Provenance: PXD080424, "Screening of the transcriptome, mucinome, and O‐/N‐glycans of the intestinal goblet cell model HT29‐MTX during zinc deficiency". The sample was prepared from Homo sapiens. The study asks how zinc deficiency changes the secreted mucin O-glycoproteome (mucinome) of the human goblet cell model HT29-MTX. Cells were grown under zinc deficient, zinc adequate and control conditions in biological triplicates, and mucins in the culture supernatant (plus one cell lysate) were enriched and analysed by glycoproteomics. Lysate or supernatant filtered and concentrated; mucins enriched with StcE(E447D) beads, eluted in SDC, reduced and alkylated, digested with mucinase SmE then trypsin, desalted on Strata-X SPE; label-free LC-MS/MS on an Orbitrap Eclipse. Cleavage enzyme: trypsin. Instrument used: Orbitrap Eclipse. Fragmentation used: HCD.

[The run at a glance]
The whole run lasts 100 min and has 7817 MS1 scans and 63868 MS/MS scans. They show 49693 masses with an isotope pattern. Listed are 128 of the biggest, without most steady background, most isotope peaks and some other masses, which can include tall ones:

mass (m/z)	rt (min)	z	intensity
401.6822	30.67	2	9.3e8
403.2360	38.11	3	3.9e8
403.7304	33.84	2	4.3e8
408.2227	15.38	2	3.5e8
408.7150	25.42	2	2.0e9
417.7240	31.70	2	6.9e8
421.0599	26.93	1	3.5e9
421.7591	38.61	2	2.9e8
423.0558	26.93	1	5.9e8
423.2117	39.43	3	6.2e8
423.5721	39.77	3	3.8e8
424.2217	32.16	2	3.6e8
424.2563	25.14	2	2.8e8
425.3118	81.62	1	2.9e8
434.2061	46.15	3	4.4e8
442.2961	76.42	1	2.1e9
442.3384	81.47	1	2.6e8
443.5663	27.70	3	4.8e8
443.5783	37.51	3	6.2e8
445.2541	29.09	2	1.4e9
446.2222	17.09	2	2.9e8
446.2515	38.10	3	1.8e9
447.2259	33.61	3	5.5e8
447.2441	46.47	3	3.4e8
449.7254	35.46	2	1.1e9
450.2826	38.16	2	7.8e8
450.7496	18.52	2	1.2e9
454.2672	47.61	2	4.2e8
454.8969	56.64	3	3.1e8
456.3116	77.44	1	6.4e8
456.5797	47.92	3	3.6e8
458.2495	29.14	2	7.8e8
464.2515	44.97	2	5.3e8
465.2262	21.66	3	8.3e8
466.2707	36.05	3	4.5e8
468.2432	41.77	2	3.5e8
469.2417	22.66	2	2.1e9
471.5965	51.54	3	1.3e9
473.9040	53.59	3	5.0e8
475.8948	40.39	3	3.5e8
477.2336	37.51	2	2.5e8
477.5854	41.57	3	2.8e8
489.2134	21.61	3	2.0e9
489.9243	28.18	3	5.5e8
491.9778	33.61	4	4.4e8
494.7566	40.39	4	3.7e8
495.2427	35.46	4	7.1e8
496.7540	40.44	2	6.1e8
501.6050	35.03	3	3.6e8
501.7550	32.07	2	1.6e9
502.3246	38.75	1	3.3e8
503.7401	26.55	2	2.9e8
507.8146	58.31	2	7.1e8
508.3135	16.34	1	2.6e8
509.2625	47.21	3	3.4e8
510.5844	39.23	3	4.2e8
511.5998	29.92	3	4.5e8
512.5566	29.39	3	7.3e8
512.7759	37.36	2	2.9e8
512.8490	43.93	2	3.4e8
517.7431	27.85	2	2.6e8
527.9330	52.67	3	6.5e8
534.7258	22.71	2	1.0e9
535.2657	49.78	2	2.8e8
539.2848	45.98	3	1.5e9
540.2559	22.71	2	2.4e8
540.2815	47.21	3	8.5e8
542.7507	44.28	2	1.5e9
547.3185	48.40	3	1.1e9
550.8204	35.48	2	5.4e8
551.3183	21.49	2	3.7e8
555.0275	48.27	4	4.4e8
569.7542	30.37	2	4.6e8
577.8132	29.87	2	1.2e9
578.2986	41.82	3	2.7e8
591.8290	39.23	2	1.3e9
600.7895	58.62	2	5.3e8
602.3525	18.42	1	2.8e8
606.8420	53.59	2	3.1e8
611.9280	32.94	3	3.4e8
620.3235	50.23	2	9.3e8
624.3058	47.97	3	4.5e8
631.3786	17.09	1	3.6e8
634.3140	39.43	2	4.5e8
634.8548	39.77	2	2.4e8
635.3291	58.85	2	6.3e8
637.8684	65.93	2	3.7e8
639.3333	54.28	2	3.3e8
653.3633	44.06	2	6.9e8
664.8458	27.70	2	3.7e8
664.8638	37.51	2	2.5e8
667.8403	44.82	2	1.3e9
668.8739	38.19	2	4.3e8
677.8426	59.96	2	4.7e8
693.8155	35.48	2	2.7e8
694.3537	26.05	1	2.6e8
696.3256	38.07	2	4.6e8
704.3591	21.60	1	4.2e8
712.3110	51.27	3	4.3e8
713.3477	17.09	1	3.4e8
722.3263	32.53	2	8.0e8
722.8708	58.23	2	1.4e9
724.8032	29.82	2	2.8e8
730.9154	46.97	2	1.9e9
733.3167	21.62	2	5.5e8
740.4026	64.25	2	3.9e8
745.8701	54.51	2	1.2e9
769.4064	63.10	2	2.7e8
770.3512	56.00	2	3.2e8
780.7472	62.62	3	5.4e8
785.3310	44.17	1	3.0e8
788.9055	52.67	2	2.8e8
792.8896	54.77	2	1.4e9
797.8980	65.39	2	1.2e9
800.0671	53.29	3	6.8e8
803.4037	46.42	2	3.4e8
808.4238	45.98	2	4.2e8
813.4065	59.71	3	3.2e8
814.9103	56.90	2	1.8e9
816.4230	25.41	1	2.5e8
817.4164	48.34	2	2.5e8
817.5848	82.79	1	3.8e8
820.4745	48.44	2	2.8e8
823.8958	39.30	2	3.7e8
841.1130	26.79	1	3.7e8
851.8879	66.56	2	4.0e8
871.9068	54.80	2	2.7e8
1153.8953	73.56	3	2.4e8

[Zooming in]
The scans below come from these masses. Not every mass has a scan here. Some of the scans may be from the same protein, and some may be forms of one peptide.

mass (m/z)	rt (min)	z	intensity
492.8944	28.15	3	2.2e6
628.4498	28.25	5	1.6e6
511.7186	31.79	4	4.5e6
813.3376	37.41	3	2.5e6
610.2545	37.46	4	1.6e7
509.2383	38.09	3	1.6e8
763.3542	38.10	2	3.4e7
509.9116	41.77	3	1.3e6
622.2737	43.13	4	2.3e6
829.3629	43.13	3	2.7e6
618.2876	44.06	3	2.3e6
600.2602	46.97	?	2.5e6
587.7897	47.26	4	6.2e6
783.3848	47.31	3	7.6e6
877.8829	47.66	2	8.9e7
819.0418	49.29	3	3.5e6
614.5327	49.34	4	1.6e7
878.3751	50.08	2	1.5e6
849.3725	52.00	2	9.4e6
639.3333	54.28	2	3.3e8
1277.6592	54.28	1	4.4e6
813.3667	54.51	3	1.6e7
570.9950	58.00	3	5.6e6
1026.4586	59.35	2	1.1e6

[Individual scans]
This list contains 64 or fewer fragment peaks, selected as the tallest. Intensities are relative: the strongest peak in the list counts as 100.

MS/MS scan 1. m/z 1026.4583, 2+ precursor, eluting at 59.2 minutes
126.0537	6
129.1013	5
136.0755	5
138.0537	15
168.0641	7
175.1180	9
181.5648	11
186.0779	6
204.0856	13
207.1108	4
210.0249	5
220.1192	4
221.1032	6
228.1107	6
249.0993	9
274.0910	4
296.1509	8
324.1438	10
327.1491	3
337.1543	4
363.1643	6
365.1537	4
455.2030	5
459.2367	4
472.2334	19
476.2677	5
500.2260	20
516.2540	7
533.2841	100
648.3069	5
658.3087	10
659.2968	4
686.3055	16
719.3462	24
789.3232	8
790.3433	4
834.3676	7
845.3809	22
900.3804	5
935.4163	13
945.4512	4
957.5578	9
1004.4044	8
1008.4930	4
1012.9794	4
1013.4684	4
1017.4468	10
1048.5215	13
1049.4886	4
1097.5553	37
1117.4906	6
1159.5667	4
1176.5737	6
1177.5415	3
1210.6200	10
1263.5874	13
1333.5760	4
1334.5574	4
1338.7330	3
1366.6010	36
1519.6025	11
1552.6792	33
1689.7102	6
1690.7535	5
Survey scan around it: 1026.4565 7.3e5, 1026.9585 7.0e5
Potential peptides:
* YAQHWCSQLTDADGPFGR, secure
Source protein: Mucin-5AC (MUC5AC, P98088)
Fragment matches:
126.0537	6	?
129.1013	5	?
136.0755	5	immonium Y
138.0537	15	?
168.0641	7	?
175.1180	9	y1
181.5648	11	?
186.0779	6	?
204.0856	13	?
207.1108	4	a2
210.0249	5	?
220.1192	4	?
221.1032	6	?
228.1107	6	?
249.0993	9	?
274.0910	4	?
296.1509	8	HW-CO internal
324.1438	10	HW internal
327.1491	3	?
337.1543	4	?
363.1643	6	b3
365.1537	4	?
455.2030	5	?
459.2367	4	y4-NH3
472.2334	19	a4
476.2677	5	y4
500.2260	20	b4
516.2540	7	y5-NH3
533.2841	100	y5
648.3069	5	y6
658.3087	10	a5
659.2968	4	?
686.3055	16	b5
719.3462	24	y7
789.3232	8	b6
790.3433	4	?
834.3676	7	y8
845.3809	22	y15++
900.3804	5	?
935.4163	13	y9
945.4512	4	?
957.5578	9	?
1004.4044	8	b8
1008.4930	4	?
1012.9794	4	?
1013.4684	4	?
1017.4468	10	parent-H2O++
1048.5215	13	y10
1049.4886	4	?
1097.5553	37	?
1117.4906	6	b9
1159.5667	4	?
1176.5737	6	y11
1177.5415	3	?
1210.6200	10	?
1263.5874	13	y12
1333.5760	4	b11
1334.5574	4	?
1338.7330	3	?
1366.6010	36	y13
1519.6025	11	b13
1552.6792	33	y14
1689.7102	6	y15
1690.7535	5	?

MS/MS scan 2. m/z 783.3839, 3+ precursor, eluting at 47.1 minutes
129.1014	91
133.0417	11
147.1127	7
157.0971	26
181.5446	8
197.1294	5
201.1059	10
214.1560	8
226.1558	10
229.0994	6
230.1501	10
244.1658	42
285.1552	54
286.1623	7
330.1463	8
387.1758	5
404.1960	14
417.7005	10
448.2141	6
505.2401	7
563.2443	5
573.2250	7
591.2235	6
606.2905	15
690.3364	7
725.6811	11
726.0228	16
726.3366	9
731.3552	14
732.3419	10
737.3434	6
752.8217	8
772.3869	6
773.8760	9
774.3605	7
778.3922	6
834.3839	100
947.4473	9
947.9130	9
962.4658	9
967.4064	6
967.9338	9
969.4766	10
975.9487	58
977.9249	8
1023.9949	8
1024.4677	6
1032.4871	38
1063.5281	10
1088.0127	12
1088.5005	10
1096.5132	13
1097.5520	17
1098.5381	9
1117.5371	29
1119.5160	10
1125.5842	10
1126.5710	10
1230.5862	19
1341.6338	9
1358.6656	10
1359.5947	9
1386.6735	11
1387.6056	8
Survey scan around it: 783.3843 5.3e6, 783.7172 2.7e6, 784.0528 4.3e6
Potential peptides:
* GVQLGGWRDGVC[Carbamidomethyl]TKPMTTC[Carbamidomethyl]PK, secure
Source protein: Mucin-5AC (MUC5AC, P98088)
Fragment matches:
129.1014	91	a2
133.0417	11	immonium C(cam)
147.1127	7	y1
157.0971	26	b2
181.5446	8	?
197.1294	5	?
201.1059	10	PM-CO internal
214.1560	8	?
226.1558	10	y2-H2O
229.0994	6	PM internal
230.1501	10	TK internal
244.1658	42	y2
285.1552	54	b3
286.1623	7	?
330.1463	8	PMT internal
387.1758	5	y3-NH3
404.1960	14	y3
417.7005	10	y7++
448.2141	6	?
505.2401	7	y4
563.2443	5	?
573.2250	7	?
591.2235	6	PMTTC[Carbamidomethyl] internal
606.2905	15	y5
690.3364	7	y12++
725.6811	11	?
726.0228	16	?
726.3366	9	?
731.3552	14	y19+++
732.3419	10	?
737.3434	6	y6
752.8217	8	?
772.3869	6	?
773.8760	9	?
774.3605	7	?
778.3922	6	?
834.3839	100	y7
947.4473	9	y16++
947.9130	9	?
962.4658	9	y8
967.4064	6	?
967.9338	9	?
969.4766	10	b9
975.9487	58	y17++
977.9249	8	?
1023.9949	8	y18-NH3++
1024.4677	6	?
1032.4871	38	y18++
1063.5281	10	y9
1088.0127	12	y19-NH3++
1088.5005	10	?
1096.5132	13	y19++
1097.5520	17	?
1098.5381	9	?
1117.5371	29	?
1119.5160	10	?
1125.5842	10	b11
1126.5710	10	?
1230.5862	19	?
1341.6338	9	?
1358.6656	10	a13
1359.5947	9	?
1386.6735	11	b13
1387.6056	8	?

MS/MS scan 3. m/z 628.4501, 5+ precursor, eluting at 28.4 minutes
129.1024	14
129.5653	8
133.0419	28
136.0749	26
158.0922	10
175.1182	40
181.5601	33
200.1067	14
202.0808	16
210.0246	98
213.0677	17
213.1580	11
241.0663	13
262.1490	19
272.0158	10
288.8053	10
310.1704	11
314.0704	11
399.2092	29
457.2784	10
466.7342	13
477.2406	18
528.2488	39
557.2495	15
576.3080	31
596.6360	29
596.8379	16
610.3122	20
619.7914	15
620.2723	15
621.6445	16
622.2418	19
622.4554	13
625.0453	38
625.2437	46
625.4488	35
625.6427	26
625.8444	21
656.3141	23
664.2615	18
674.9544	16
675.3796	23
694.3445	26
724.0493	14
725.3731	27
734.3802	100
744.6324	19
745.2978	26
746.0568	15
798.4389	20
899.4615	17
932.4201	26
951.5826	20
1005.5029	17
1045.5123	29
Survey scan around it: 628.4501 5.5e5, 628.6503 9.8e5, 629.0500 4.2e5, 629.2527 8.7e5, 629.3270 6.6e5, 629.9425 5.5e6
Potential peptides:
* C[Carbamidomethyl]PNNMQYHEC[Carbamidomethyl]RSPC[Carbamidomethyl]ADTC[Carbamidomethyl]SNQEHSR, uncertain
Source protein: Mucin-5AC (MUC5AC, P98088), if the peptide is right
Fragment matches:
129.1024	14	?
129.5653	8	?
133.0419	28	a1
136.0749	26	immonium Y
158.0922	10	y1-NH3
175.1182	40	y1
181.5601	33	?
200.1067	14	y3++
202.0808	16	?
210.0246	98	?
213.0677	17	?
213.1580	11	?
241.0663	13	?
262.1490	19	y2
272.0158	10	?
288.8053	10	?
310.1704	11	?
314.0704	11	?
399.2092	29	y3
457.2784	10	?
466.7342	13	?
477.2406	18	?
528.2488	39	y4
557.2495	15	?
576.3080	31	?
596.6360	29	?
596.8379	16	?
610.3122	20	?
619.7914	15	?
620.2723	15	?
621.6445	16	?
622.2418	19	?
622.4554	13	?
625.0453	38	parent-NH3^5
625.2437	46	parent-NH3^5 M+1
625.4488	35	parent-NH3^5 M+2
625.6427	26	?
625.8444	21	?
656.3141	23	y5
664.2615	18	?
674.9544	16	?
675.3796	23	?
694.3445	26	?
724.0493	14	?
725.3731	27	?
734.3802	100	?
744.6324	19	?
745.2978	26	?
746.0568	15	?
798.4389	20	?
899.4615	17	?
932.4201	26	?
951.5826	20	?
1005.5029	17	?
1045.5123	29	?

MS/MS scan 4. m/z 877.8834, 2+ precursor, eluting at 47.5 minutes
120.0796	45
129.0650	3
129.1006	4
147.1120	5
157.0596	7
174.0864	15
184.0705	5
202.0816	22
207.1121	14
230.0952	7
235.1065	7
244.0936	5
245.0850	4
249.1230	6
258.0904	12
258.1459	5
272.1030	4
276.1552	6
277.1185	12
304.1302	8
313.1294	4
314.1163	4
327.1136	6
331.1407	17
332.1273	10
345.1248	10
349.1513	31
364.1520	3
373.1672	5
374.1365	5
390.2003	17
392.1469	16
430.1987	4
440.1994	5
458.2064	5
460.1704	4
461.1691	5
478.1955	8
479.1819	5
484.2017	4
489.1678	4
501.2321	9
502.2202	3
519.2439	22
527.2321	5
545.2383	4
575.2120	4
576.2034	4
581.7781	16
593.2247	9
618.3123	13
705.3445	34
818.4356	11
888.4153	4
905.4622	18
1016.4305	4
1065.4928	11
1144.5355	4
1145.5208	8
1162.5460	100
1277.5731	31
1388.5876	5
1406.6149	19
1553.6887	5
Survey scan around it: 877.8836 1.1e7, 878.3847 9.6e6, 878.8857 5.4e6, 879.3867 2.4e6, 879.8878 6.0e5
Potential peptides:
* NSFEDPC[Carbamidomethyl]SLSVENEK, secure
Source protein: Mucin-5AC (MUC5AC, P98088)
Fragment matches:
120.0796	45	immonium F
129.0650	3	?
129.1006	4	?
147.1120	5	y1
157.0596	7	?
174.0864	15	a2
184.0705	5	b2-H2O
202.0816	22	b2
207.1121	14	SF-CO internal
230.0952	7	PC[Carbamidomethyl]-CO internal
235.1065	7	SF internal
244.0936	5	EN internal
245.0850	4	?
249.1230	6	FE-CO internal
258.0904	12	PC[Carbamidomethyl] internal
258.1459	5	y2-H2O
272.1030	4	?
276.1552	6	y2
277.1185	12	FE internal
304.1302	8	?
313.1294	4	?
314.1163	4	?
327.1136	6	PC[Carbamidomethyl]S-H2O internal
331.1407	17	b3-H2O
332.1273	10	b3-NH3
345.1248	10	PC[Carbamidomethyl]S internal
349.1513	31	b3
364.1520	3	SFE internal
373.1672	5	?
374.1365	5	FED-H2O internal
390.2003	17	y3
392.1469	16	FED internal
430.1987	4	SVEN internal
440.1994	5	?
458.2064	5	PC[Carbamidomethyl]SL internal
460.1704	4	?
461.1691	5	b4-NH3
478.1955	8	b4
479.1819	5	SFED internal
484.2017	4	?
489.1678	4	?
501.2321	9	y4-H2O
502.2202	3	y4-NH3
519.2439	22	y4
527.2321	5	?
545.2383	4	PC[Carbamidomethyl]SLS internal
575.2120	4	b5-H2O
576.2034	4	?
581.7781	16	y10++
593.2247	9	b5
618.3123	13	y5
705.3445	34	y6
818.4356	11	y7
888.4153	4	?
905.4622	18	y8
1016.4305	4	?
1065.4928	11	y9
1144.5355	4	y10-H2O
1145.5208	8	y10-NH3
1162.5460	100	y10
1277.5731	31	y11
1388.5876	5	?
1406.6149	19	y12
1553.6887	5	y13

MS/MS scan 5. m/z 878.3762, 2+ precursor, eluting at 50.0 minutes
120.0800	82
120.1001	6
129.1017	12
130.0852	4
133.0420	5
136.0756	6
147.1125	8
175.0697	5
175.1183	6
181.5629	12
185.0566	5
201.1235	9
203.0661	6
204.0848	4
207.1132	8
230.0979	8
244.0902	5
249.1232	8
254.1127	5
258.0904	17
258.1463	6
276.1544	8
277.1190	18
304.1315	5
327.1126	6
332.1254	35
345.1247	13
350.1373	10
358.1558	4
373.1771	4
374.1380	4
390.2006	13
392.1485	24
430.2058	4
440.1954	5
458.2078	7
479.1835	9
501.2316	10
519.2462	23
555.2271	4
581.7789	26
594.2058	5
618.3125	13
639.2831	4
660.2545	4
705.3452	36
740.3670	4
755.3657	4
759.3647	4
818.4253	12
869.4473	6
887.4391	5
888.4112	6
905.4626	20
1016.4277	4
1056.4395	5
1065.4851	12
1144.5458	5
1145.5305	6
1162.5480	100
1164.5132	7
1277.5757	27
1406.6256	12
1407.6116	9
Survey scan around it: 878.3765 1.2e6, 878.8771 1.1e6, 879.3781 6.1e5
Compared with scan 4, this peptide measures about 0.99 Da heavier. Recurring here: scan 4's y6, y7, y8, y9, y10, y10++, y11 and y12. Moved by the same mass: that scan's b2 to 203.0661, b3 to 350.1373, b4 to 479.1835, b5 to 594.2058.
Potential peptides:
* N[Deamidated]SFEDPC[Carbamidomethyl]SLSVENEK, secure
Source protein: Mucin-5AC (MUC5AC, P98088)
Fragment matches:
120.0800	82	immonium F
120.1001	6	?
129.1017	12	y1-H2O
130.0852	4	y1-NH3
133.0420	5	immonium C(cam)
136.0756	6	?
147.1125	8	y1
175.0697	5	a2
175.1183	6	?
181.5629	12	?
185.0566	5	b2-H2O
201.1235	9	SL internal
203.0661	6	b2
204.0848	4	?
207.1132	8	?
230.0979	8	PC[Carbamidomethyl]-CO internal
244.0902	5	?
249.1232	8	FE-CO internal
254.1127	5	?
258.0904	17	PC[Carbamidomethyl] internal
258.1463	6	y2-H2O
276.1544	8	y2
277.1190	18	FE internal
304.1315	5	?
327.1126	6	PC[Carbamidomethyl]S-H2O internal
332.1254	35	b3-H2O
345.1247	13	PC[Carbamidomethyl]S internal
350.1373	10	b3
358.1558	4	?
373.1771	4	y3-NH3
374.1380	4	FED-H2O internal
390.2006	13	y3
392.1485	24	FED internal
430.2058	4	?
440.1954	5	?
458.2078	7	PC[Carbamidomethyl]SL internal
479.1835	9	b4
501.2316	10	y4-H2O
519.2462	23	y4
555.2271	4	?
581.7789	26	y10++
594.2058	5	b5
618.3125	13	y5
639.2831	4	y11++
660.2545	4	?
705.3452	36	y6
740.3670	4	?
755.3657	4	?
759.3647	4	?
818.4253	12	y7
869.4473	6	?
887.4391	5	y8-H2O
888.4112	6	?
905.4626	20	y8
1016.4277	4	?
1056.4395	5	?
1065.4851	12	y9
1144.5458	5	y10-H2O
1145.5305	6	y10-NH3
1162.5480	100	y10
1164.5132	7	?
1277.5757	27	y11
1406.6256	12	y12
1407.6116	9	?

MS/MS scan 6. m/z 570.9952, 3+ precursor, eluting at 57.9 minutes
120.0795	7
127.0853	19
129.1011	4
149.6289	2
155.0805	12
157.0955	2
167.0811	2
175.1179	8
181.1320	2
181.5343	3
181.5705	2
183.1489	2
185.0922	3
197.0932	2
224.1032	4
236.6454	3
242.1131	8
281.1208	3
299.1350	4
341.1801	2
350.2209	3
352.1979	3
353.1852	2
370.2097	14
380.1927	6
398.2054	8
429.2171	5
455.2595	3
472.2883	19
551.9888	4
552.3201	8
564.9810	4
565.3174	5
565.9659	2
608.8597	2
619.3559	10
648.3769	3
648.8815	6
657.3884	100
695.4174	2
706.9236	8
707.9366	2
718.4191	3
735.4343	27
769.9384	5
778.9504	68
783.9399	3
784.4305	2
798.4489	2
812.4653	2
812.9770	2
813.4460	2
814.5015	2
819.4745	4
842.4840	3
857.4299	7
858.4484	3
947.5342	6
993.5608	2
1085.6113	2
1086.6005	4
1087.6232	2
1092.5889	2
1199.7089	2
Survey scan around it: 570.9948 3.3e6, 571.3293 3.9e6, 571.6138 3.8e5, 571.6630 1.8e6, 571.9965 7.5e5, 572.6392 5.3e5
Potential peptides:
* GPSGVPLRGATVFPSLR, secure
Source protein: Mucin-5AC (MUC5AC, P98088)
Fragment matches:
120.0795	7	immonium F
127.0853	19	a2
129.1011	4	GV-CO internal
149.6289	2	?
155.0805	12	b2
157.0955	2	GV internal
167.0811	2	PS-H2O internal
175.1179	8	y1
181.1320	2	?
181.5343	3	?
181.5705	2	?
183.1489	2	?
185.0922	3	PS internal
197.0932	2	?
224.1032	4	b3-H2O
236.6454	3	y4++
242.1131	8	b3
281.1208	3	b4-H2O
299.1350	4	b4
341.1801	2	PSGV internal
350.2209	3	?
352.1979	3	?
353.1852	2	?
370.2097	14	a5
380.1927	6	b5-H2O
398.2054	8	b5
429.2171	5	?
455.2595	3	y4-NH3
472.2883	19	y4
551.9888	4	y16+++
552.3201	8	y10++
564.9810	4	parent-H2O+++
565.3174	5	parent-NH3+++
565.9659	2	?
608.8597	2	y11++
619.3559	10	y5
648.3769	3	y12-H2O++
648.8815	6	y12-NH3++
657.3884	100	y12++
695.4174	2	?
706.9236	8	y13++
707.9366	2	?
718.4191	3	y6
735.4343	27	y14++
769.9384	5	y15-H2O++
778.9504	68	y15++
783.9399	3	?
784.4305	2	?
798.4489	2	?
812.4653	2	?
812.9770	2	?
813.4460	2	?
814.5015	2	?
819.4745	4	y7
842.4840	3	?
857.4299	7	?
858.4484	3	?
947.5342	6	y9
993.5608	2	b11
1085.6113	2	y10-H2O
1086.6005	4	y10-NH3
1087.6232	2	?
1092.5889	2	?
1199.7089	2	?

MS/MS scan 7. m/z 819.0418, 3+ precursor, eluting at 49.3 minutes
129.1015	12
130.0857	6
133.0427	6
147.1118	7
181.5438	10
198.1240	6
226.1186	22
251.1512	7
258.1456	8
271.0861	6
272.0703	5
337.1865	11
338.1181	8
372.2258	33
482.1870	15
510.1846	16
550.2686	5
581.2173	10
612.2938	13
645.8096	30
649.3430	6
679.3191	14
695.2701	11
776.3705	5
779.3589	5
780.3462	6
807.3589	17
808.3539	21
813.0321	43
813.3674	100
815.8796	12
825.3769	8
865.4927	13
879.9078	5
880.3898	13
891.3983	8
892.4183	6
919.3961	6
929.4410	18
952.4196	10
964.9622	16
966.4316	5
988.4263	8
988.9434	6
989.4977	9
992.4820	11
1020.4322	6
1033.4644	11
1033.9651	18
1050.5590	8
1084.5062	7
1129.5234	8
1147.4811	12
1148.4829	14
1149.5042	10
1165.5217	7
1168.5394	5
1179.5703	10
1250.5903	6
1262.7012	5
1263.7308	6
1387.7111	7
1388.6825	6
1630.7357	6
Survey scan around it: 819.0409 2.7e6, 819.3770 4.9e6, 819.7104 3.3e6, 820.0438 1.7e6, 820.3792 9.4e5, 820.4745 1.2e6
Potential peptides:
* QC[Carbamidomethyl]THAGGLPQDWRGPDFC[Carbamidomethyl]PQK, probable
Source protein: Mucin-5AC (MUC5AC, P98088)
Fragment matches:
129.1015	12	y1-H2O
130.0857	6	y1-NH3
133.0427	6	immonium C(cam)
147.1118	7	y1
181.5438	10	?
198.1240	6	PQ-CO internal
226.1186	22	PQ internal
251.1512	7	?
258.1456	8	y2-NH3
271.0861	6	b2-H2O
272.0703	5	b2-NH3
337.1865	11	?
338.1181	8	?
372.2258	33	y3
482.1870	15	?
510.1846	16	b4-NH3
550.2686	5	?
581.2173	10	b5-NH3
612.2938	13	?
645.8096	30	y10++
649.3430	6	?
679.3191	14	y5
695.2701	11	b7-NH3
776.3705	5	?
779.3589	5	?
780.3462	6	?
807.3589	17	b8-H2O
808.3539	21	b8-NH3
813.0321	43	parent-H2O+++
813.3674	100	parent-NH3+++
815.8796	12	y13++
825.3769	8	b8
865.4927	13	?
879.9078	5	b16-H2O++
880.3898	13	b16-NH3++
891.3983	8	y7
892.4183	6	y15-NH3++
919.3961	6	?
929.4410	18	y16++
952.4196	10	?
964.9622	16	y17++
966.4316	5	?
988.4263	8	?
988.9434	6	?
989.4977	9	?
992.4820	11	?
1020.4322	6	?
1033.4644	11	b10-NH3
1033.9651	18	?
1050.5590	8	?
1084.5062	7	?
1129.5234	8	?
1147.4811	12	b11-H2O
1148.4829	14	b11-NH3
1149.5042	10	?
1165.5217	7	b11
1168.5394	5	?
1179.5703	10	?
1250.5903	6	?
1262.7012	5	?
1263.7308	6	?
1387.7111	7	?
1388.6825	6	?
1630.7357	6	y13

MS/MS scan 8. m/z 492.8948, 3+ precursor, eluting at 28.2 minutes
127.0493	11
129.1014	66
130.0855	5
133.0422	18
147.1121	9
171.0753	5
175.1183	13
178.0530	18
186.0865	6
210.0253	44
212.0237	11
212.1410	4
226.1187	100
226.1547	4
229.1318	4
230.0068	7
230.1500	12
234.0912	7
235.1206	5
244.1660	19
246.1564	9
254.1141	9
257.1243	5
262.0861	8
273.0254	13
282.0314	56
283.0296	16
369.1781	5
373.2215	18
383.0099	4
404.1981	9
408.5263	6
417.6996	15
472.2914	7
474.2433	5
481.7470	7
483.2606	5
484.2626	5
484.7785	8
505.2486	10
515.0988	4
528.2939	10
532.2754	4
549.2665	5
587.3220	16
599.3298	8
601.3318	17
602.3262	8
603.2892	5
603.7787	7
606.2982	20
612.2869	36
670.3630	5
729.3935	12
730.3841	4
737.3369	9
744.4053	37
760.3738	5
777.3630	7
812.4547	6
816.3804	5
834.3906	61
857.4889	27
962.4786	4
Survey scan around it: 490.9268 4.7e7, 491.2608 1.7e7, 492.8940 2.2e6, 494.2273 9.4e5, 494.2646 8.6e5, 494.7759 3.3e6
Against scan 2, this peptide measures about 871.47 Da lighter. Shared peaks include scan 2's y2, y3, y4, y5, y6, y7, y7++ and y8. Shifted by that mass: that scan's b11 to 254.1141 (b3 here).
Potential peptides:
* D[Dehydrated]GVC[Carbamidomethyl]TKPMTTC[Carbamidomethyl]PK, probable
Source protein: Mucin-5AC (MUC5AC, P98088)
Fragment matches:
127.0493	11	a2
129.1014	66	y1-H2O
130.0855	5	y1-NH3
133.0422	18	immonium C(cam)
147.1121	9	y1
171.0753	5	?
175.1183	13	?
178.0530	18	?
186.0865	6	?
210.0253	44	?
212.0237	11	?
212.1410	4	?
226.1187	100	a3
226.1547	4	y2-H2O
229.1318	4	?
230.0068	7	?
230.1500	12	?
234.0912	7	?
235.1206	5	?
244.1660	19	y2
246.1564	9	?
254.1141	9	b3
257.1243	5	?
262.0861	8	?
273.0254	13	?
282.0314	56	?
283.0296	16	?
369.1781	5	y6++
373.2215	18	?
383.0099	4	?
404.1981	9	y3
408.5263	6	y10+++
417.6996	15	y7++
472.2914	7	?
474.2433	5	?
481.7470	7	y8++
483.2606	5	?
484.2626	5	?
484.7785	8	?
505.2486	10	y4
515.0988	4	?
528.2939	10	?
532.2754	4	y9++
549.2665	5	?
587.3220	16	?
599.3298	8	?
601.3318	17	?
602.3262	8	?
603.2892	5	y10-H2O++
603.7787	7	y10-NH3++
606.2982	20	y5
612.2869	36	y10++
670.3630	5	?
729.3935	12	?
730.3841	4	?
737.3369	9	y6
744.4053	37	?
760.3738	5	?
777.3630	7	?
812.4547	6	?
816.3804	5	y7-H2O
834.3906	61	y7
857.4889	27	?
962.4786	4	y8

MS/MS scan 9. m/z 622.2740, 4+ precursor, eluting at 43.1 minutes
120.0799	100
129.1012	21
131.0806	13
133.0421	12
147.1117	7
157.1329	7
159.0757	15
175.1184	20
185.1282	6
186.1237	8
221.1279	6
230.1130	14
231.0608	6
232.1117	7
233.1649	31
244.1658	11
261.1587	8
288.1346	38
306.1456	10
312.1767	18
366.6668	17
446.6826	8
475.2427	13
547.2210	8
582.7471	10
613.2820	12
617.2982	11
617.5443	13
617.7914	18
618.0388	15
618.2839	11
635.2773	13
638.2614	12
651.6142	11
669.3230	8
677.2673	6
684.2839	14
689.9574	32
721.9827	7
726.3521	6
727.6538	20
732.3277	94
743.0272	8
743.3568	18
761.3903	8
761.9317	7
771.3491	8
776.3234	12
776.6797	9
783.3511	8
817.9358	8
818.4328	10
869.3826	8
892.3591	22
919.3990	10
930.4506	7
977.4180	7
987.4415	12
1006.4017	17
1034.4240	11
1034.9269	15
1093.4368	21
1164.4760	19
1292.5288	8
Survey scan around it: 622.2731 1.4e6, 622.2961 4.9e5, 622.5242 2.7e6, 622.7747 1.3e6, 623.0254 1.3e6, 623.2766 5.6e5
Potential peptides:
* GTFLDDTGKC[Carbamidomethyl]VQASNC[Carbamidomethyl]PC[Carbamidomethyl]YHR, secure
Source protein: Mucin-5AC (MUC5AC, P98088)
Fragment matches:
120.0799	100	immonium F
129.1012	21	?
131.0806	13	a2
133.0421	12	immonium C(cam)
147.1117	7	?
157.1329	7	?
159.0757	15	b2
175.1184	20	y1
185.1282	6	?
186.1237	8	GK internal
221.1279	6	?
230.1130	14	?
231.0608	6	DD internal
232.1117	7	?
233.1649	31	FL-CO internal
244.1658	11	?
261.1587	8	FL internal
288.1346	38	b3-H2O
306.1456	10	b3
312.1767	18	y2
366.6668	17	y5++
446.6826	8	y6++
475.2427	13	y3
547.2210	8	y8++
582.7471	10	y9++
613.2820	12	?
617.2982	11	?
617.5443	13	?
617.7914	18	?
618.0388	15	?
618.2839	11	?
635.2773	13	y4
638.2614	12	y10-NH3++
651.6142	11	y16+++
669.3230	8	?
677.2673	6	?
684.2839	14	?
689.9574	32	y17+++
721.9827	7	?
726.3521	6	?
727.6538	20	y18+++
732.3277	94	y5
743.0272	8	?
743.3568	18	?
761.3903	8	?
761.9317	7	?
771.3491	8	?
776.3234	12	y12++
776.6797	9	y19+++
783.3511	8	?
817.9358	8	?
818.4328	10	?
869.3826	8	?
892.3591	22	y6
919.3990	10	y15++
930.4506	7	?
977.4180	7	?
987.4415	12	?
1006.4017	17	y7
1034.4240	11	y17++
1034.9269	15	y17++ M+1
1093.4368	21	y8
1164.4760	19	y9
1292.5288	8	y10

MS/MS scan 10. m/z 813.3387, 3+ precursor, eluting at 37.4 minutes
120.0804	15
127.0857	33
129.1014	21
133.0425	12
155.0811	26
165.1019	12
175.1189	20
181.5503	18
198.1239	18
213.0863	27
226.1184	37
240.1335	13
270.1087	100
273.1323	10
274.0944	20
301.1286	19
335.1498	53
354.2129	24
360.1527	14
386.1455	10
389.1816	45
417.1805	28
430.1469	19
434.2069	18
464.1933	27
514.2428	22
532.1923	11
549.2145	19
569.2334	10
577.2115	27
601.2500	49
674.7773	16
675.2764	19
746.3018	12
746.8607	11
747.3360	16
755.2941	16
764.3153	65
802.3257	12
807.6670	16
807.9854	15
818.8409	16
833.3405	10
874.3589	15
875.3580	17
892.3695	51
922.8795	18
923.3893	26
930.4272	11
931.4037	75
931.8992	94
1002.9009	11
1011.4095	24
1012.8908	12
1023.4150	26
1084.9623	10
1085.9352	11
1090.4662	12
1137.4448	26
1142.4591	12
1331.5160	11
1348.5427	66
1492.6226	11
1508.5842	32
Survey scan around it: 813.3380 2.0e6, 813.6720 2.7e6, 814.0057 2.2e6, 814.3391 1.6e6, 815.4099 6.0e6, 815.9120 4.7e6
Potential peptides:
* GPDFC[Carbamidomethyl]PQKC[Carbamidomethyl]PNNMQYHEC[Carbamidomethyl]R, secure
Source protein: Mucin-5AC (MUC5AC, P98088)
Fragment matches:
120.0804	15	immonium F
127.0857	33	a2
129.1014	21	?
133.0425	12	immonium C(cam)
155.0811	26	b2
165.1019	12	?
175.1189	20	y1
181.5503	18	?
198.1239	18	PQ-CO internal
213.0863	27	PD internal
226.1184	37	PQ internal
240.1335	13	?
270.1087	100	b3
273.1323	10	?
274.0944	20	?
301.1286	19	y4++
335.1498	53	y2
354.2129	24	PQK internal
360.1527	14	PDF internal
386.1455	10	?
389.1816	45	a4
417.1805	28	b4
430.1469	19	?
434.2069	18	?
464.1933	27	y3
514.2428	22	C[Carbamidomethyl]PQK internal
532.1923	11	?
549.2145	19	a5
569.2334	10	y8++
577.2115	27	b5
601.2500	49	y4
674.7773	16	y10++
675.2764	19	y10++ M+1
746.3018	12	y5-H2O
746.8607	11	?
747.3360	16	?
755.2941	16	?
764.3153	65	y5
802.3257	12	b7
807.6670	16	parent-NH3+++
807.9854	15	?
818.8409	16	y12++
833.3405	10	?
874.3589	15	y6-H2O
875.3580	17	y6-NH3
892.3695	51	y6
922.8795	18	y14-NH3++
923.3893	26	y14-NH3++ M+1
930.4272	11	b8
931.4037	75	y14++
931.8992	94	y14++ M+1
1002.9009	11	y15-NH3++
1011.4095	24	y15++
1012.8908	12	?
1023.4150	26	y7
1084.9623	10	y16++
1085.9352	11	?
1090.4662	12	b9
1137.4448	26	y8
1142.4591	12	y17++
1331.5160	11	y10-NH3
1348.5427	66	y10
1492.6226	11	?
1508.5842	32	y11

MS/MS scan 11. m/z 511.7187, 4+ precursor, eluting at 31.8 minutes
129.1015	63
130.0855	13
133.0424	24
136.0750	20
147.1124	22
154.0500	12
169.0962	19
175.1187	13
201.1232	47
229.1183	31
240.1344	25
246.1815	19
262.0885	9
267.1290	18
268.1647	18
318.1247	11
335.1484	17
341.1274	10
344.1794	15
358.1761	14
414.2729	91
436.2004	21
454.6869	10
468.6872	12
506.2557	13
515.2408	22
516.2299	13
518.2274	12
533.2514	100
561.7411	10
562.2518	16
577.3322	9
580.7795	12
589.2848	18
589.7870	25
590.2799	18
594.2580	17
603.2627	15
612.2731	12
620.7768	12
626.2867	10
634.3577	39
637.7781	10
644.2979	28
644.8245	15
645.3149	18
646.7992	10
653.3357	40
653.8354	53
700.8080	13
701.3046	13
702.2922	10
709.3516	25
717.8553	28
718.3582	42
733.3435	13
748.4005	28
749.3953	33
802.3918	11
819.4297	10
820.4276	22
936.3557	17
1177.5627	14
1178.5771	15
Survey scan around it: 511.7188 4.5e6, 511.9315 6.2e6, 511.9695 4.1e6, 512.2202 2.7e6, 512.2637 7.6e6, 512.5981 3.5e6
Potential peptides:
* SM[Oxidation]TYHYHVSTC[Carbamidomethyl]QPTC[Carbamidomethyl]R, secure
Source protein: Mucin-5AC (MUC5AC, P98088)
Fragment matches:
129.1015	63	?
130.0855	13	?
133.0424	24	immonium C(cam)
136.0750	20	immonium Y
147.1124	22	?
154.0500	12	?
169.0962	19	?
175.1187	13	y1
201.1232	47	?
229.1183	31	?
240.1344	25	?
246.1815	19	?
262.0885	9	?
267.1290	18	y4++
268.1647	18	?
318.1247	11	y2-NH3
335.1484	17	y2
341.1274	10	?
344.1794	15	?
358.1761	14	?
414.2729	91	?
436.2004	21	y3
454.6869	10	?
468.6872	12	b7++
506.2557	13	?
515.2408	22	y4-H2O
516.2299	13	y4-NH3
518.2274	12	b8++
533.2514	100	y4
561.7411	10	b9++
562.2518	16	?
577.3322	9	?
580.7795	12	?
589.2848	18	?
589.7870	25	?
590.2799	18	?
594.2580	17	?
603.2627	15	b10-H2O++
612.2731	12	b10++
620.7768	12	?
626.2867	10	?
634.3577	39	?
637.7781	10	?
644.2979	28	?
644.8245	15	?
645.3149	18	?
646.7992	10	?
653.3357	40	?
653.8354	53	?
700.8080	13	?
701.3046	13	?
702.2922	10	?
709.3516	25	?
717.8553	28	?
718.3582	42	?
733.3435	13	?
748.4005	28	?
749.3953	33	?
802.3918	11	?
819.4297	10	?
820.4276	22	?
936.3557	17	b7
1177.5627	14	?
1178.5771	15	?
Probably mixed in: VEKPTC[Carbamidomethyl]ANGYPAVK/3 at m/z 511.93, with 147.1124 [y1] | 229.1183 [b2] | 246.1815 [y2] | 414.2729 [y4] | 577.3322 [y5] | 634.3577 [y6] | 748.4005 [y7] | 1177.5627 [y11]

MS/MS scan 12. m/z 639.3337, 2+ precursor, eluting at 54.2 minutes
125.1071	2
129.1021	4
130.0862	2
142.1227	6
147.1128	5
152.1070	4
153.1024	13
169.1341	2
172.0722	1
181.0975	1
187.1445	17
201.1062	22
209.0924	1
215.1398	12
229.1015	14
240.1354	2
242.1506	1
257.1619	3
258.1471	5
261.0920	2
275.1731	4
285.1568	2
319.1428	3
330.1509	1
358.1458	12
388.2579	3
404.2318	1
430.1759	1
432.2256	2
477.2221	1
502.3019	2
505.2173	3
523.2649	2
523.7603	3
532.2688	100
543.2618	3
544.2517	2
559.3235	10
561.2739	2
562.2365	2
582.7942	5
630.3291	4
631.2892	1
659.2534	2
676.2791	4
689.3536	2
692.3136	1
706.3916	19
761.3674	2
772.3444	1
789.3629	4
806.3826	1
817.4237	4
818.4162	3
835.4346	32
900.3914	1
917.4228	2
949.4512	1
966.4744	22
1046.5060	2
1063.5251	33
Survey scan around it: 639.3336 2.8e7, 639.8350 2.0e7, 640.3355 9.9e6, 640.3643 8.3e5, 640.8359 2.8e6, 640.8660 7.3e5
Potential peptides:
* LTPMEFGNLQK, secure
Source protein: Mucin-5AC (MUC5AC, P98088)
Fragment matches:
125.1071	2	?
129.1021	4	y1-H2O
130.0862	2	y1-NH3
142.1227	6	?
147.1128	5	y1
152.1070	4	?
153.1024	13	?
169.1341	2	?
172.0722	1	GN internal
181.0975	1	?
187.1445	17	a2
201.1062	22	PM-CO internal
209.0924	1	?
215.1398	12	b2
229.1015	14	PM internal
240.1354	2	?
242.1506	1	LQ internal
257.1619	3	y2-H2O
258.1471	5	y2-NH3
261.0920	2	ME internal
275.1731	4	y2
285.1568	2	GNL internal
319.1428	3	FGN internal
330.1509	1	TPM internal
358.1458	12	PME internal
388.2579	3	y3
404.2318	1	?
430.1759	1	?
432.2256	2	FGNL internal
477.2221	1	?
502.3019	2	y4
505.2173	3	PMEF internal
523.2649	2	y9-H2O++
523.7603	3	y9-NH3++
532.2688	100	y9++
543.2618	3	?
544.2517	2	?
559.3235	10	y5
561.2739	2	?
562.2365	2	PMEFG internal
582.7942	5	y10++
630.3291	4	parent-H2O++
631.2892	1	?
659.2534	2	?
676.2791	4	PMEFGN internal
689.3536	2	?
692.3136	1	?
706.3916	19	y6
761.3674	2	?
772.3444	1	?
789.3629	4	?
806.3826	1	?
817.4237	4	y7-H2O
818.4162	3	y7-NH3
835.4346	32	y7
900.3914	1	?
917.4228	2	?
949.4512	1	y8-NH3
966.4744	22	y8
1046.5060	2	y9-NH3
1063.5251	33	y9

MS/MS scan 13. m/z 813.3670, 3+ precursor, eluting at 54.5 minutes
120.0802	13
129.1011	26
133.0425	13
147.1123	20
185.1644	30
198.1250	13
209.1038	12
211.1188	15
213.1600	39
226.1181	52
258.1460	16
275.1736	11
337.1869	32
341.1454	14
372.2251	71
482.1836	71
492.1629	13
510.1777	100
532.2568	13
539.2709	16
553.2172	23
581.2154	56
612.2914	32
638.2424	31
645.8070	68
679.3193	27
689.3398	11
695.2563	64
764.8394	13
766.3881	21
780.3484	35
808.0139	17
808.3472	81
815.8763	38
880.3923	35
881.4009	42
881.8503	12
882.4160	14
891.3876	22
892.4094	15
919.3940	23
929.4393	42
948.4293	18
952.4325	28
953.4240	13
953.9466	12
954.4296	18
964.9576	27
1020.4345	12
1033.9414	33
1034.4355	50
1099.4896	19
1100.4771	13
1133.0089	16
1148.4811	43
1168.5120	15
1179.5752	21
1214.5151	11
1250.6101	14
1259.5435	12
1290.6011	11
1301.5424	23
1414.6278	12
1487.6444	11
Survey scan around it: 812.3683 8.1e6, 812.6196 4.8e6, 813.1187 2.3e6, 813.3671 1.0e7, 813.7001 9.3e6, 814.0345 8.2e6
Against scan 7, the neutral mass is about 17.02 Da lighter. The peaks in common include that scan's y1, y3, y5, y10++, y13++, y16++ and y17++. Shifted by that mass: that scan's b8 to 808.3472, b11 to 1148.4811.
Potential peptides:
* [Gln->pyro-Glu]-QC[Carbamidomethyl]THAGGLPQDWRGPDFC[Carbamidomethyl]PQK, secure
Source protein: Mucin-5AC (MUC5AC, P98088)
Fragment matches:
120.0802	13	immonium F
129.1011	26	y1-H2O
133.0425	13	immonium C(cam)
147.1123	20	y1
185.1644	30	?
198.1250	13	PQ-CO internal
209.1038	12	HA internal
211.1188	15	?
213.1600	39	?
226.1181	52	PQ internal
258.1460	16	y2-NH3
275.1736	11	y2
337.1869	32	?
341.1454	14	PQD internal
372.2251	71	y3
482.1836	71	a4
492.1629	13	b4-H2O
510.1777	100	b4
532.2568	13	y4
539.2709	16	?
553.2172	23	a5
581.2154	56	b5
612.2914	32	?
638.2424	31	b6
645.8070	68	y10++
679.3193	27	y5
689.3398	11	?
695.2563	64	b7
764.8394	13	?
766.3881	21	?
780.3484	35	a8
808.0139	17	?
808.3472	81	b8
815.8763	38	y13++
880.3923	35	b16++
881.4009	42	?
881.8503	12	?
882.4160	14	?
891.3876	22	?
892.4094	15	y15-NH3++
919.3940	23	?
929.4393	42	y16++
948.4293	18	y8
952.4325	28	?
953.4240	13	?
953.9466	12	?
954.4296	18	?
964.9576	27	y17++
1020.4345	12	?
1033.9414	33	b18++
1034.4355	50	b18++ M+1
1099.4896	19	?
1100.4771	13	?
1133.0089	16	?
1148.4811	43	b11
1168.5120	15	?
1179.5752	21	?
1214.5151	11	?
1250.6101	14	?
1259.5435	12	?
1290.6011	11	y10
1301.5424	23	?
1414.6278	12	?
1487.6444	11	?

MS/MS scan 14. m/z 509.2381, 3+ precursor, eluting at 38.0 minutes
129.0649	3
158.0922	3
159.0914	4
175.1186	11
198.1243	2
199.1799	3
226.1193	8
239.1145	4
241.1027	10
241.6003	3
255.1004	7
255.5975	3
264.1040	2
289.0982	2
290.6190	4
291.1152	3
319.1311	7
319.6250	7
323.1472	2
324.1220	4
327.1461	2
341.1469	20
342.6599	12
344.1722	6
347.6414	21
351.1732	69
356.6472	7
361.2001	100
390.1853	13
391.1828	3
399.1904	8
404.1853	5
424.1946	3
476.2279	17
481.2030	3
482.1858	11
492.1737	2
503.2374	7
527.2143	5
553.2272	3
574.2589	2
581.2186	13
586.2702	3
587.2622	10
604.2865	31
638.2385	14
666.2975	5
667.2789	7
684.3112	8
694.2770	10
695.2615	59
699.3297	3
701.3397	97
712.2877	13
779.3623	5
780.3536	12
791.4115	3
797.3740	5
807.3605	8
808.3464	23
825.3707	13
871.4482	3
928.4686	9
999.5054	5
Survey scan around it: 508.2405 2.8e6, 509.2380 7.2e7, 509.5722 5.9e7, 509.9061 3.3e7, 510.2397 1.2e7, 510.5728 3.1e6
Relative to scan 7, the neutral mass is about 929.41 Da lighter. The peaks in common include scan 7's b8. Shifted by that mass, divided by the ion's charge: that scan's y13 to 701.3397 (y5 here), y13++ to 351.1732 (y5++ here).
Potential peptides:
* QC[Carbamidomethyl]THAGGLPQDWR, secure
Source protein: Mucin-5AC (MUC5AC, P98088)
Fragment matches:
129.0649	3	AG internal
158.0922	3	y1-NH3
159.0914	4	immonium W
175.1186	11	y1
198.1243	2	PQ-CO internal
199.1799	3	?
226.1193	8	PQ internal
239.1145	4	TH internal
241.1027	10	?
241.6003	3	?
255.1004	7	b4-H2O++
255.5975	3	?
264.1040	2	b4++
289.0982	2	b2
290.6190	4	b5-H2O++
291.1152	3	b5-NH3++
319.1311	7	b6-H2O++
319.6250	7	b6-NH3++
323.1472	2	HAGG internal
324.1220	4	?
327.1461	2	?
341.1469	20	PQD internal
342.6599	12	y5-NH3++
344.1722	6	y2-NH3
347.6414	21	b7-H2O++
351.1732	69	y5++
356.6472	7	b7++
361.2001	100	y2
390.1853	13	?
391.1828	3	?
399.1904	8	?
404.1853	5	b8-H2O++
424.1946	3	?
476.2279	17	y3
481.2030	3	?
482.1858	11	?
492.1737	2	?
503.2374	7	parent-H2O+++
527.2143	5	?
553.2272	3	?
574.2589	2	b11-H2O++
581.2186	13	b5-NH3
586.2702	3	y4-H2O
587.2622	10	y4-NH3
604.2865	31	y4
638.2385	14	b6-NH3
666.2975	5	?
667.2789	7	?
684.3112	8	y5-NH3
694.2770	10	b7-H2O
695.2615	59	b7-NH3
699.3297	3	y12++
701.3397	97	y5
712.2877	13	b7
779.3623	5	?
780.3536	12	?
791.4115	3	?
797.3740	5	a8
807.3605	8	b8-H2O
808.3464	23	b8-NH3
825.3707	13	b8
871.4482	3	y7
928.4686	9	y8
999.5054	5	y9

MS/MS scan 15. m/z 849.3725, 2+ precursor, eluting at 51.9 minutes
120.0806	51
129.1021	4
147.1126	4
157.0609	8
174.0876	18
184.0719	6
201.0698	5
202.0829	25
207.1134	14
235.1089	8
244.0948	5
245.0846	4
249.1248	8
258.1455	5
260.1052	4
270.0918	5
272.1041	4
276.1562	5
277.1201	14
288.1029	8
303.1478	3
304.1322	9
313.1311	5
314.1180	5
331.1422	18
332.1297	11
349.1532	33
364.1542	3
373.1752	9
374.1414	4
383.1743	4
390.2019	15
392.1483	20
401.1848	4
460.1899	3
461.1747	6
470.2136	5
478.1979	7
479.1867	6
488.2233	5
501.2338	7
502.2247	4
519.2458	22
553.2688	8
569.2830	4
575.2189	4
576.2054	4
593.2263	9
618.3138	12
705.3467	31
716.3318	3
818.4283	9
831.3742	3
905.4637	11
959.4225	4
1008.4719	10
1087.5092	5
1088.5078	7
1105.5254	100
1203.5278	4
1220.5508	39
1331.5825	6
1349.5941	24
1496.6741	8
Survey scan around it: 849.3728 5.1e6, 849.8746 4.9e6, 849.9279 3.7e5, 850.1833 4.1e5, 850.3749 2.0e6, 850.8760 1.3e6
Compared with scan 4, this peptide measures about 57.02 Da lighter. Shared peaks include scan 4's y1, y2, y3, y4, y5, y6, y7 and y8. Shifted by that mass, divided by the ion's charge: scan 4's y9 to 1008.4719, y10 to 1105.5254, y10++ to 553.2688, y11 to 1220.5508, y12 to 1349.5941.
Potential peptides:
* NSFEDPCSLSVENEK, secure
Source protein: Mucin-5AC (MUC5AC, P98088)
Fragment matches:
120.0806	51	immonium F
129.1021	4	y1-H2O
147.1126	4	y1
157.0609	8	?
174.0876	18	a2
184.0719	6	b2-H2O
201.0698	5	PC internal
202.0829	25	b2
207.1134	14	SF-CO internal
235.1089	8	SF internal
244.0948	5	EN internal
245.0846	4	?
249.1248	8	FE-CO internal
258.1455	5	y2-H2O
260.1052	4	?
270.0918	5	PCS-H2O internal
272.1041	4	?
276.1562	5	y2
277.1201	14	FE internal
288.1029	8	PCS internal
303.1478	3	?
304.1322	9	CSL internal
313.1311	5	?
314.1180	5	?
331.1422	18	b3-H2O
332.1297	11	b3-NH3
349.1532	33	b3
364.1542	3	SFE internal
373.1752	9	y3-NH3
374.1414	4	?
383.1743	4	?
390.2019	15	y3
392.1483	20	FED internal
401.1848	4	PCSL internal
460.1899	3	b4-H2O
461.1747	6	b4-NH3
470.2136	5	?
478.1979	7	b4
479.1867	6	?
488.2233	5	PCSLS internal
501.2338	7	y4-H2O
502.2247	4	y4-NH3
519.2458	22	y4
553.2688	8	y10++
569.2830	4	?
575.2189	4	b5-H2O
576.2054	4	b5-NH3
593.2263	9	b5
618.3138	12	y5
705.3467	31	y6
716.3318	3	?
818.4283	9	y7
831.3742	3	?
905.4637	11	y8
959.4225	4	?
1008.4719	10	y9
1087.5092	5	y10-H2O
1088.5078	7	y10-NH3
1105.5254	100	y10
1203.5278	4	y11-NH3
1220.5508	39	y11
1331.5825	6	y12-H2O
1349.5941	24	y12
1496.6741	8	y13

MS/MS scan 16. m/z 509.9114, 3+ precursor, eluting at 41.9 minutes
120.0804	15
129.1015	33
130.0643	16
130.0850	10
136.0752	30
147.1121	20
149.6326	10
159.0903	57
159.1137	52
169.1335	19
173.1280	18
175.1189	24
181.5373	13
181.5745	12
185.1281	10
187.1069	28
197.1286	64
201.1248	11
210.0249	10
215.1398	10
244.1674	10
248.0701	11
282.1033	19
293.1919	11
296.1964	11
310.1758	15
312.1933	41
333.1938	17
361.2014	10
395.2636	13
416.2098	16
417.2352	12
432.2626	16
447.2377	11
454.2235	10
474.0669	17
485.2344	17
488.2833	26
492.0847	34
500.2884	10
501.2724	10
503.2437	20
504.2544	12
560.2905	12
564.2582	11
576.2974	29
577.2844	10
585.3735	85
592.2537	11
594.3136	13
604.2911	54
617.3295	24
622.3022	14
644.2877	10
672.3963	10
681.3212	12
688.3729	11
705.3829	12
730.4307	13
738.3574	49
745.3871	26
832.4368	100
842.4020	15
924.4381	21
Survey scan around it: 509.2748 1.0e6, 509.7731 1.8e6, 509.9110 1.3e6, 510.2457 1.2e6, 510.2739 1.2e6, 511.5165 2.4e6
Potential peptides:
* RVC[Carbamidomethyl]STWGSFHYK, secure
Source protein: Mucin-5AC (MUC5AC, P98088)
Fragment matches:
120.0804	15	b2-NH3++
129.1015	33	y1-H2O
130.0643	16	?
130.0850	10	y1-NH3
136.0752	30	immonium Y
147.1121	20	y1
149.6326	10	?
159.0903	57	immonium W
159.1137	52	?
169.1335	19	?
173.1280	18	?
175.1189	24	?
181.5373	13	?
181.5745	12	?
185.1281	10	?
187.1069	28	?
197.1286	64	?
201.1248	11	?
210.0249	10	?
215.1398	10	?
244.1674	10	?
248.0701	11	?
282.1033	19	?
293.1919	11	?
296.1964	11	?
310.1758	15	y2
312.1933	41	?
333.1938	17	?
361.2014	10	?
395.2636	13	?
416.2098	16	b3
417.2352	12	?
432.2626	16	?
447.2377	11	y3
454.2235	10	?
474.0669	17	?
485.2344	17	b4-H2O
488.2833	26	?
492.0847	34	?
500.2884	10	?
501.2724	10	?
503.2437	20	b4
504.2544	12	?
560.2905	12	?
564.2582	11	?
576.2974	29	y4-H2O
577.2844	10	y4-NH3
585.3735	85	?
592.2537	11	?
594.3136	13	y4
604.2911	54	b5
617.3295	24	?
622.3022	14	?
644.2877	10	?
672.3963	10	?
681.3212	12	?
688.3729	11	?
705.3829	12	?
730.4307	13	?
738.3574	49	y6
745.3871	26	?
832.4368	100	?
842.4020	15	?
924.4381	21	y7

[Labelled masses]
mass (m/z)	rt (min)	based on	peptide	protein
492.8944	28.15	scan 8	D[Dehydrated]GVC[Carbamidomethyl]TKPMTTC[Carbamidomethyl]PK	MUC5AC
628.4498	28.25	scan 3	C[Carbamidomethyl]PNNMQYHEC[Carbamidomethyl]RSPC[Carbamidomethyl]ADTC[Carbamidomethyl]SNQEHSR (uncertain)	MUC5AC, if the peptide is right
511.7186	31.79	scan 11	SM[Oxidation]TYHYHVSTC[Carbamidomethyl]QPTC[Carbamidomethyl]R	MUC5AC
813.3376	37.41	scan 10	GPDFC[Carbamidomethyl]PQKC[Carbamidomethyl]PNNMQYHEC[Carbamidomethyl]R	MUC5AC
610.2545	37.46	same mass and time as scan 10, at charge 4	GPDFC[Carbamidomethyl]PQKC[Carbamidomethyl]PNNMQYHEC[Carbamidomethyl]R	MUC5AC
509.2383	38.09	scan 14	QC[Carbamidomethyl]THAGGLPQDWR	MUC5AC
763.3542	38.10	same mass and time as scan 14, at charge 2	QC[Carbamidomethyl]THAGGLPQDWR	MUC5AC
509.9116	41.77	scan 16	RVC[Carbamidomethyl]STWGSFHYK	MUC5AC
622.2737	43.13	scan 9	GTFLDDTGKC[Carbamidomethyl]VQASNC[Carbamidomethyl]PC[Carbamidomethyl]YHR	MUC5AC
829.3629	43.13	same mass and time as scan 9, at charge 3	GTFLDDTGKC[Carbamidomethyl]VQASNC[Carbamidomethyl]PC[Carbamidomethyl]YHR	MUC5AC
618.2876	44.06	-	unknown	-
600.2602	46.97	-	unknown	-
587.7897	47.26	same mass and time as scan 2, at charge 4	GVQLGGWRDGVC[Carbamidomethyl]TKPMTTC[Carbamidomethyl]PK	MUC5AC
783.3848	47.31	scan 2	GVQLGGWRDGVC[Carbamidomethyl]TKPMTTC[Carbamidomethyl]PK	MUC5AC
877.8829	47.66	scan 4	NSFEDPC[Carbamidomethyl]SLSVENEK	MUC5AC
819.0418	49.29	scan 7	QC[Carbamidomethyl]THAGGLPQDWRGPDFC[Carbamidomethyl]PQK	MUC5AC
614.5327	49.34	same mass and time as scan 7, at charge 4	QC[Carbamidomethyl]THAGGLPQDWRGPDFC[Carbamidomethyl]PQK	MUC5AC
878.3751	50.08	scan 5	N[Deamidated]SFEDPC[Carbamidomethyl]SLSVENEK	MUC5AC
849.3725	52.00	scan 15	NSFEDPCSLSVENEK	MUC5AC
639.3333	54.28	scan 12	LTPMEFGNLQK	MUC5AC
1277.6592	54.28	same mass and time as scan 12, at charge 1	LTPMEFGNLQK	MUC5AC
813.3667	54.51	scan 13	[Gln->pyro-Glu]-QC[Carbamidomethyl]THAGGLPQDWRGPDFC[Carbamidomethyl]PQK	MUC5AC
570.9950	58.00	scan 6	GPSGVPLRGATVFPSLR	MUC5AC
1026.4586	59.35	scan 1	YAQHWCSQLTDADGPFGR	MUC5AC

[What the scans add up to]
- Scans 1, 2, 4, 5, 6, 7, 8, 9, 10, 11, 12, 13, 14, 15 and 16: 12 peptides of Mucin-5AC (MUC5AC, P98088). These scans cover residues 48-64, 79-90, 230-240, 317-348, 611-643, 686-722 and 746-766 of its 5654 residues. Scan 3 may belong here too.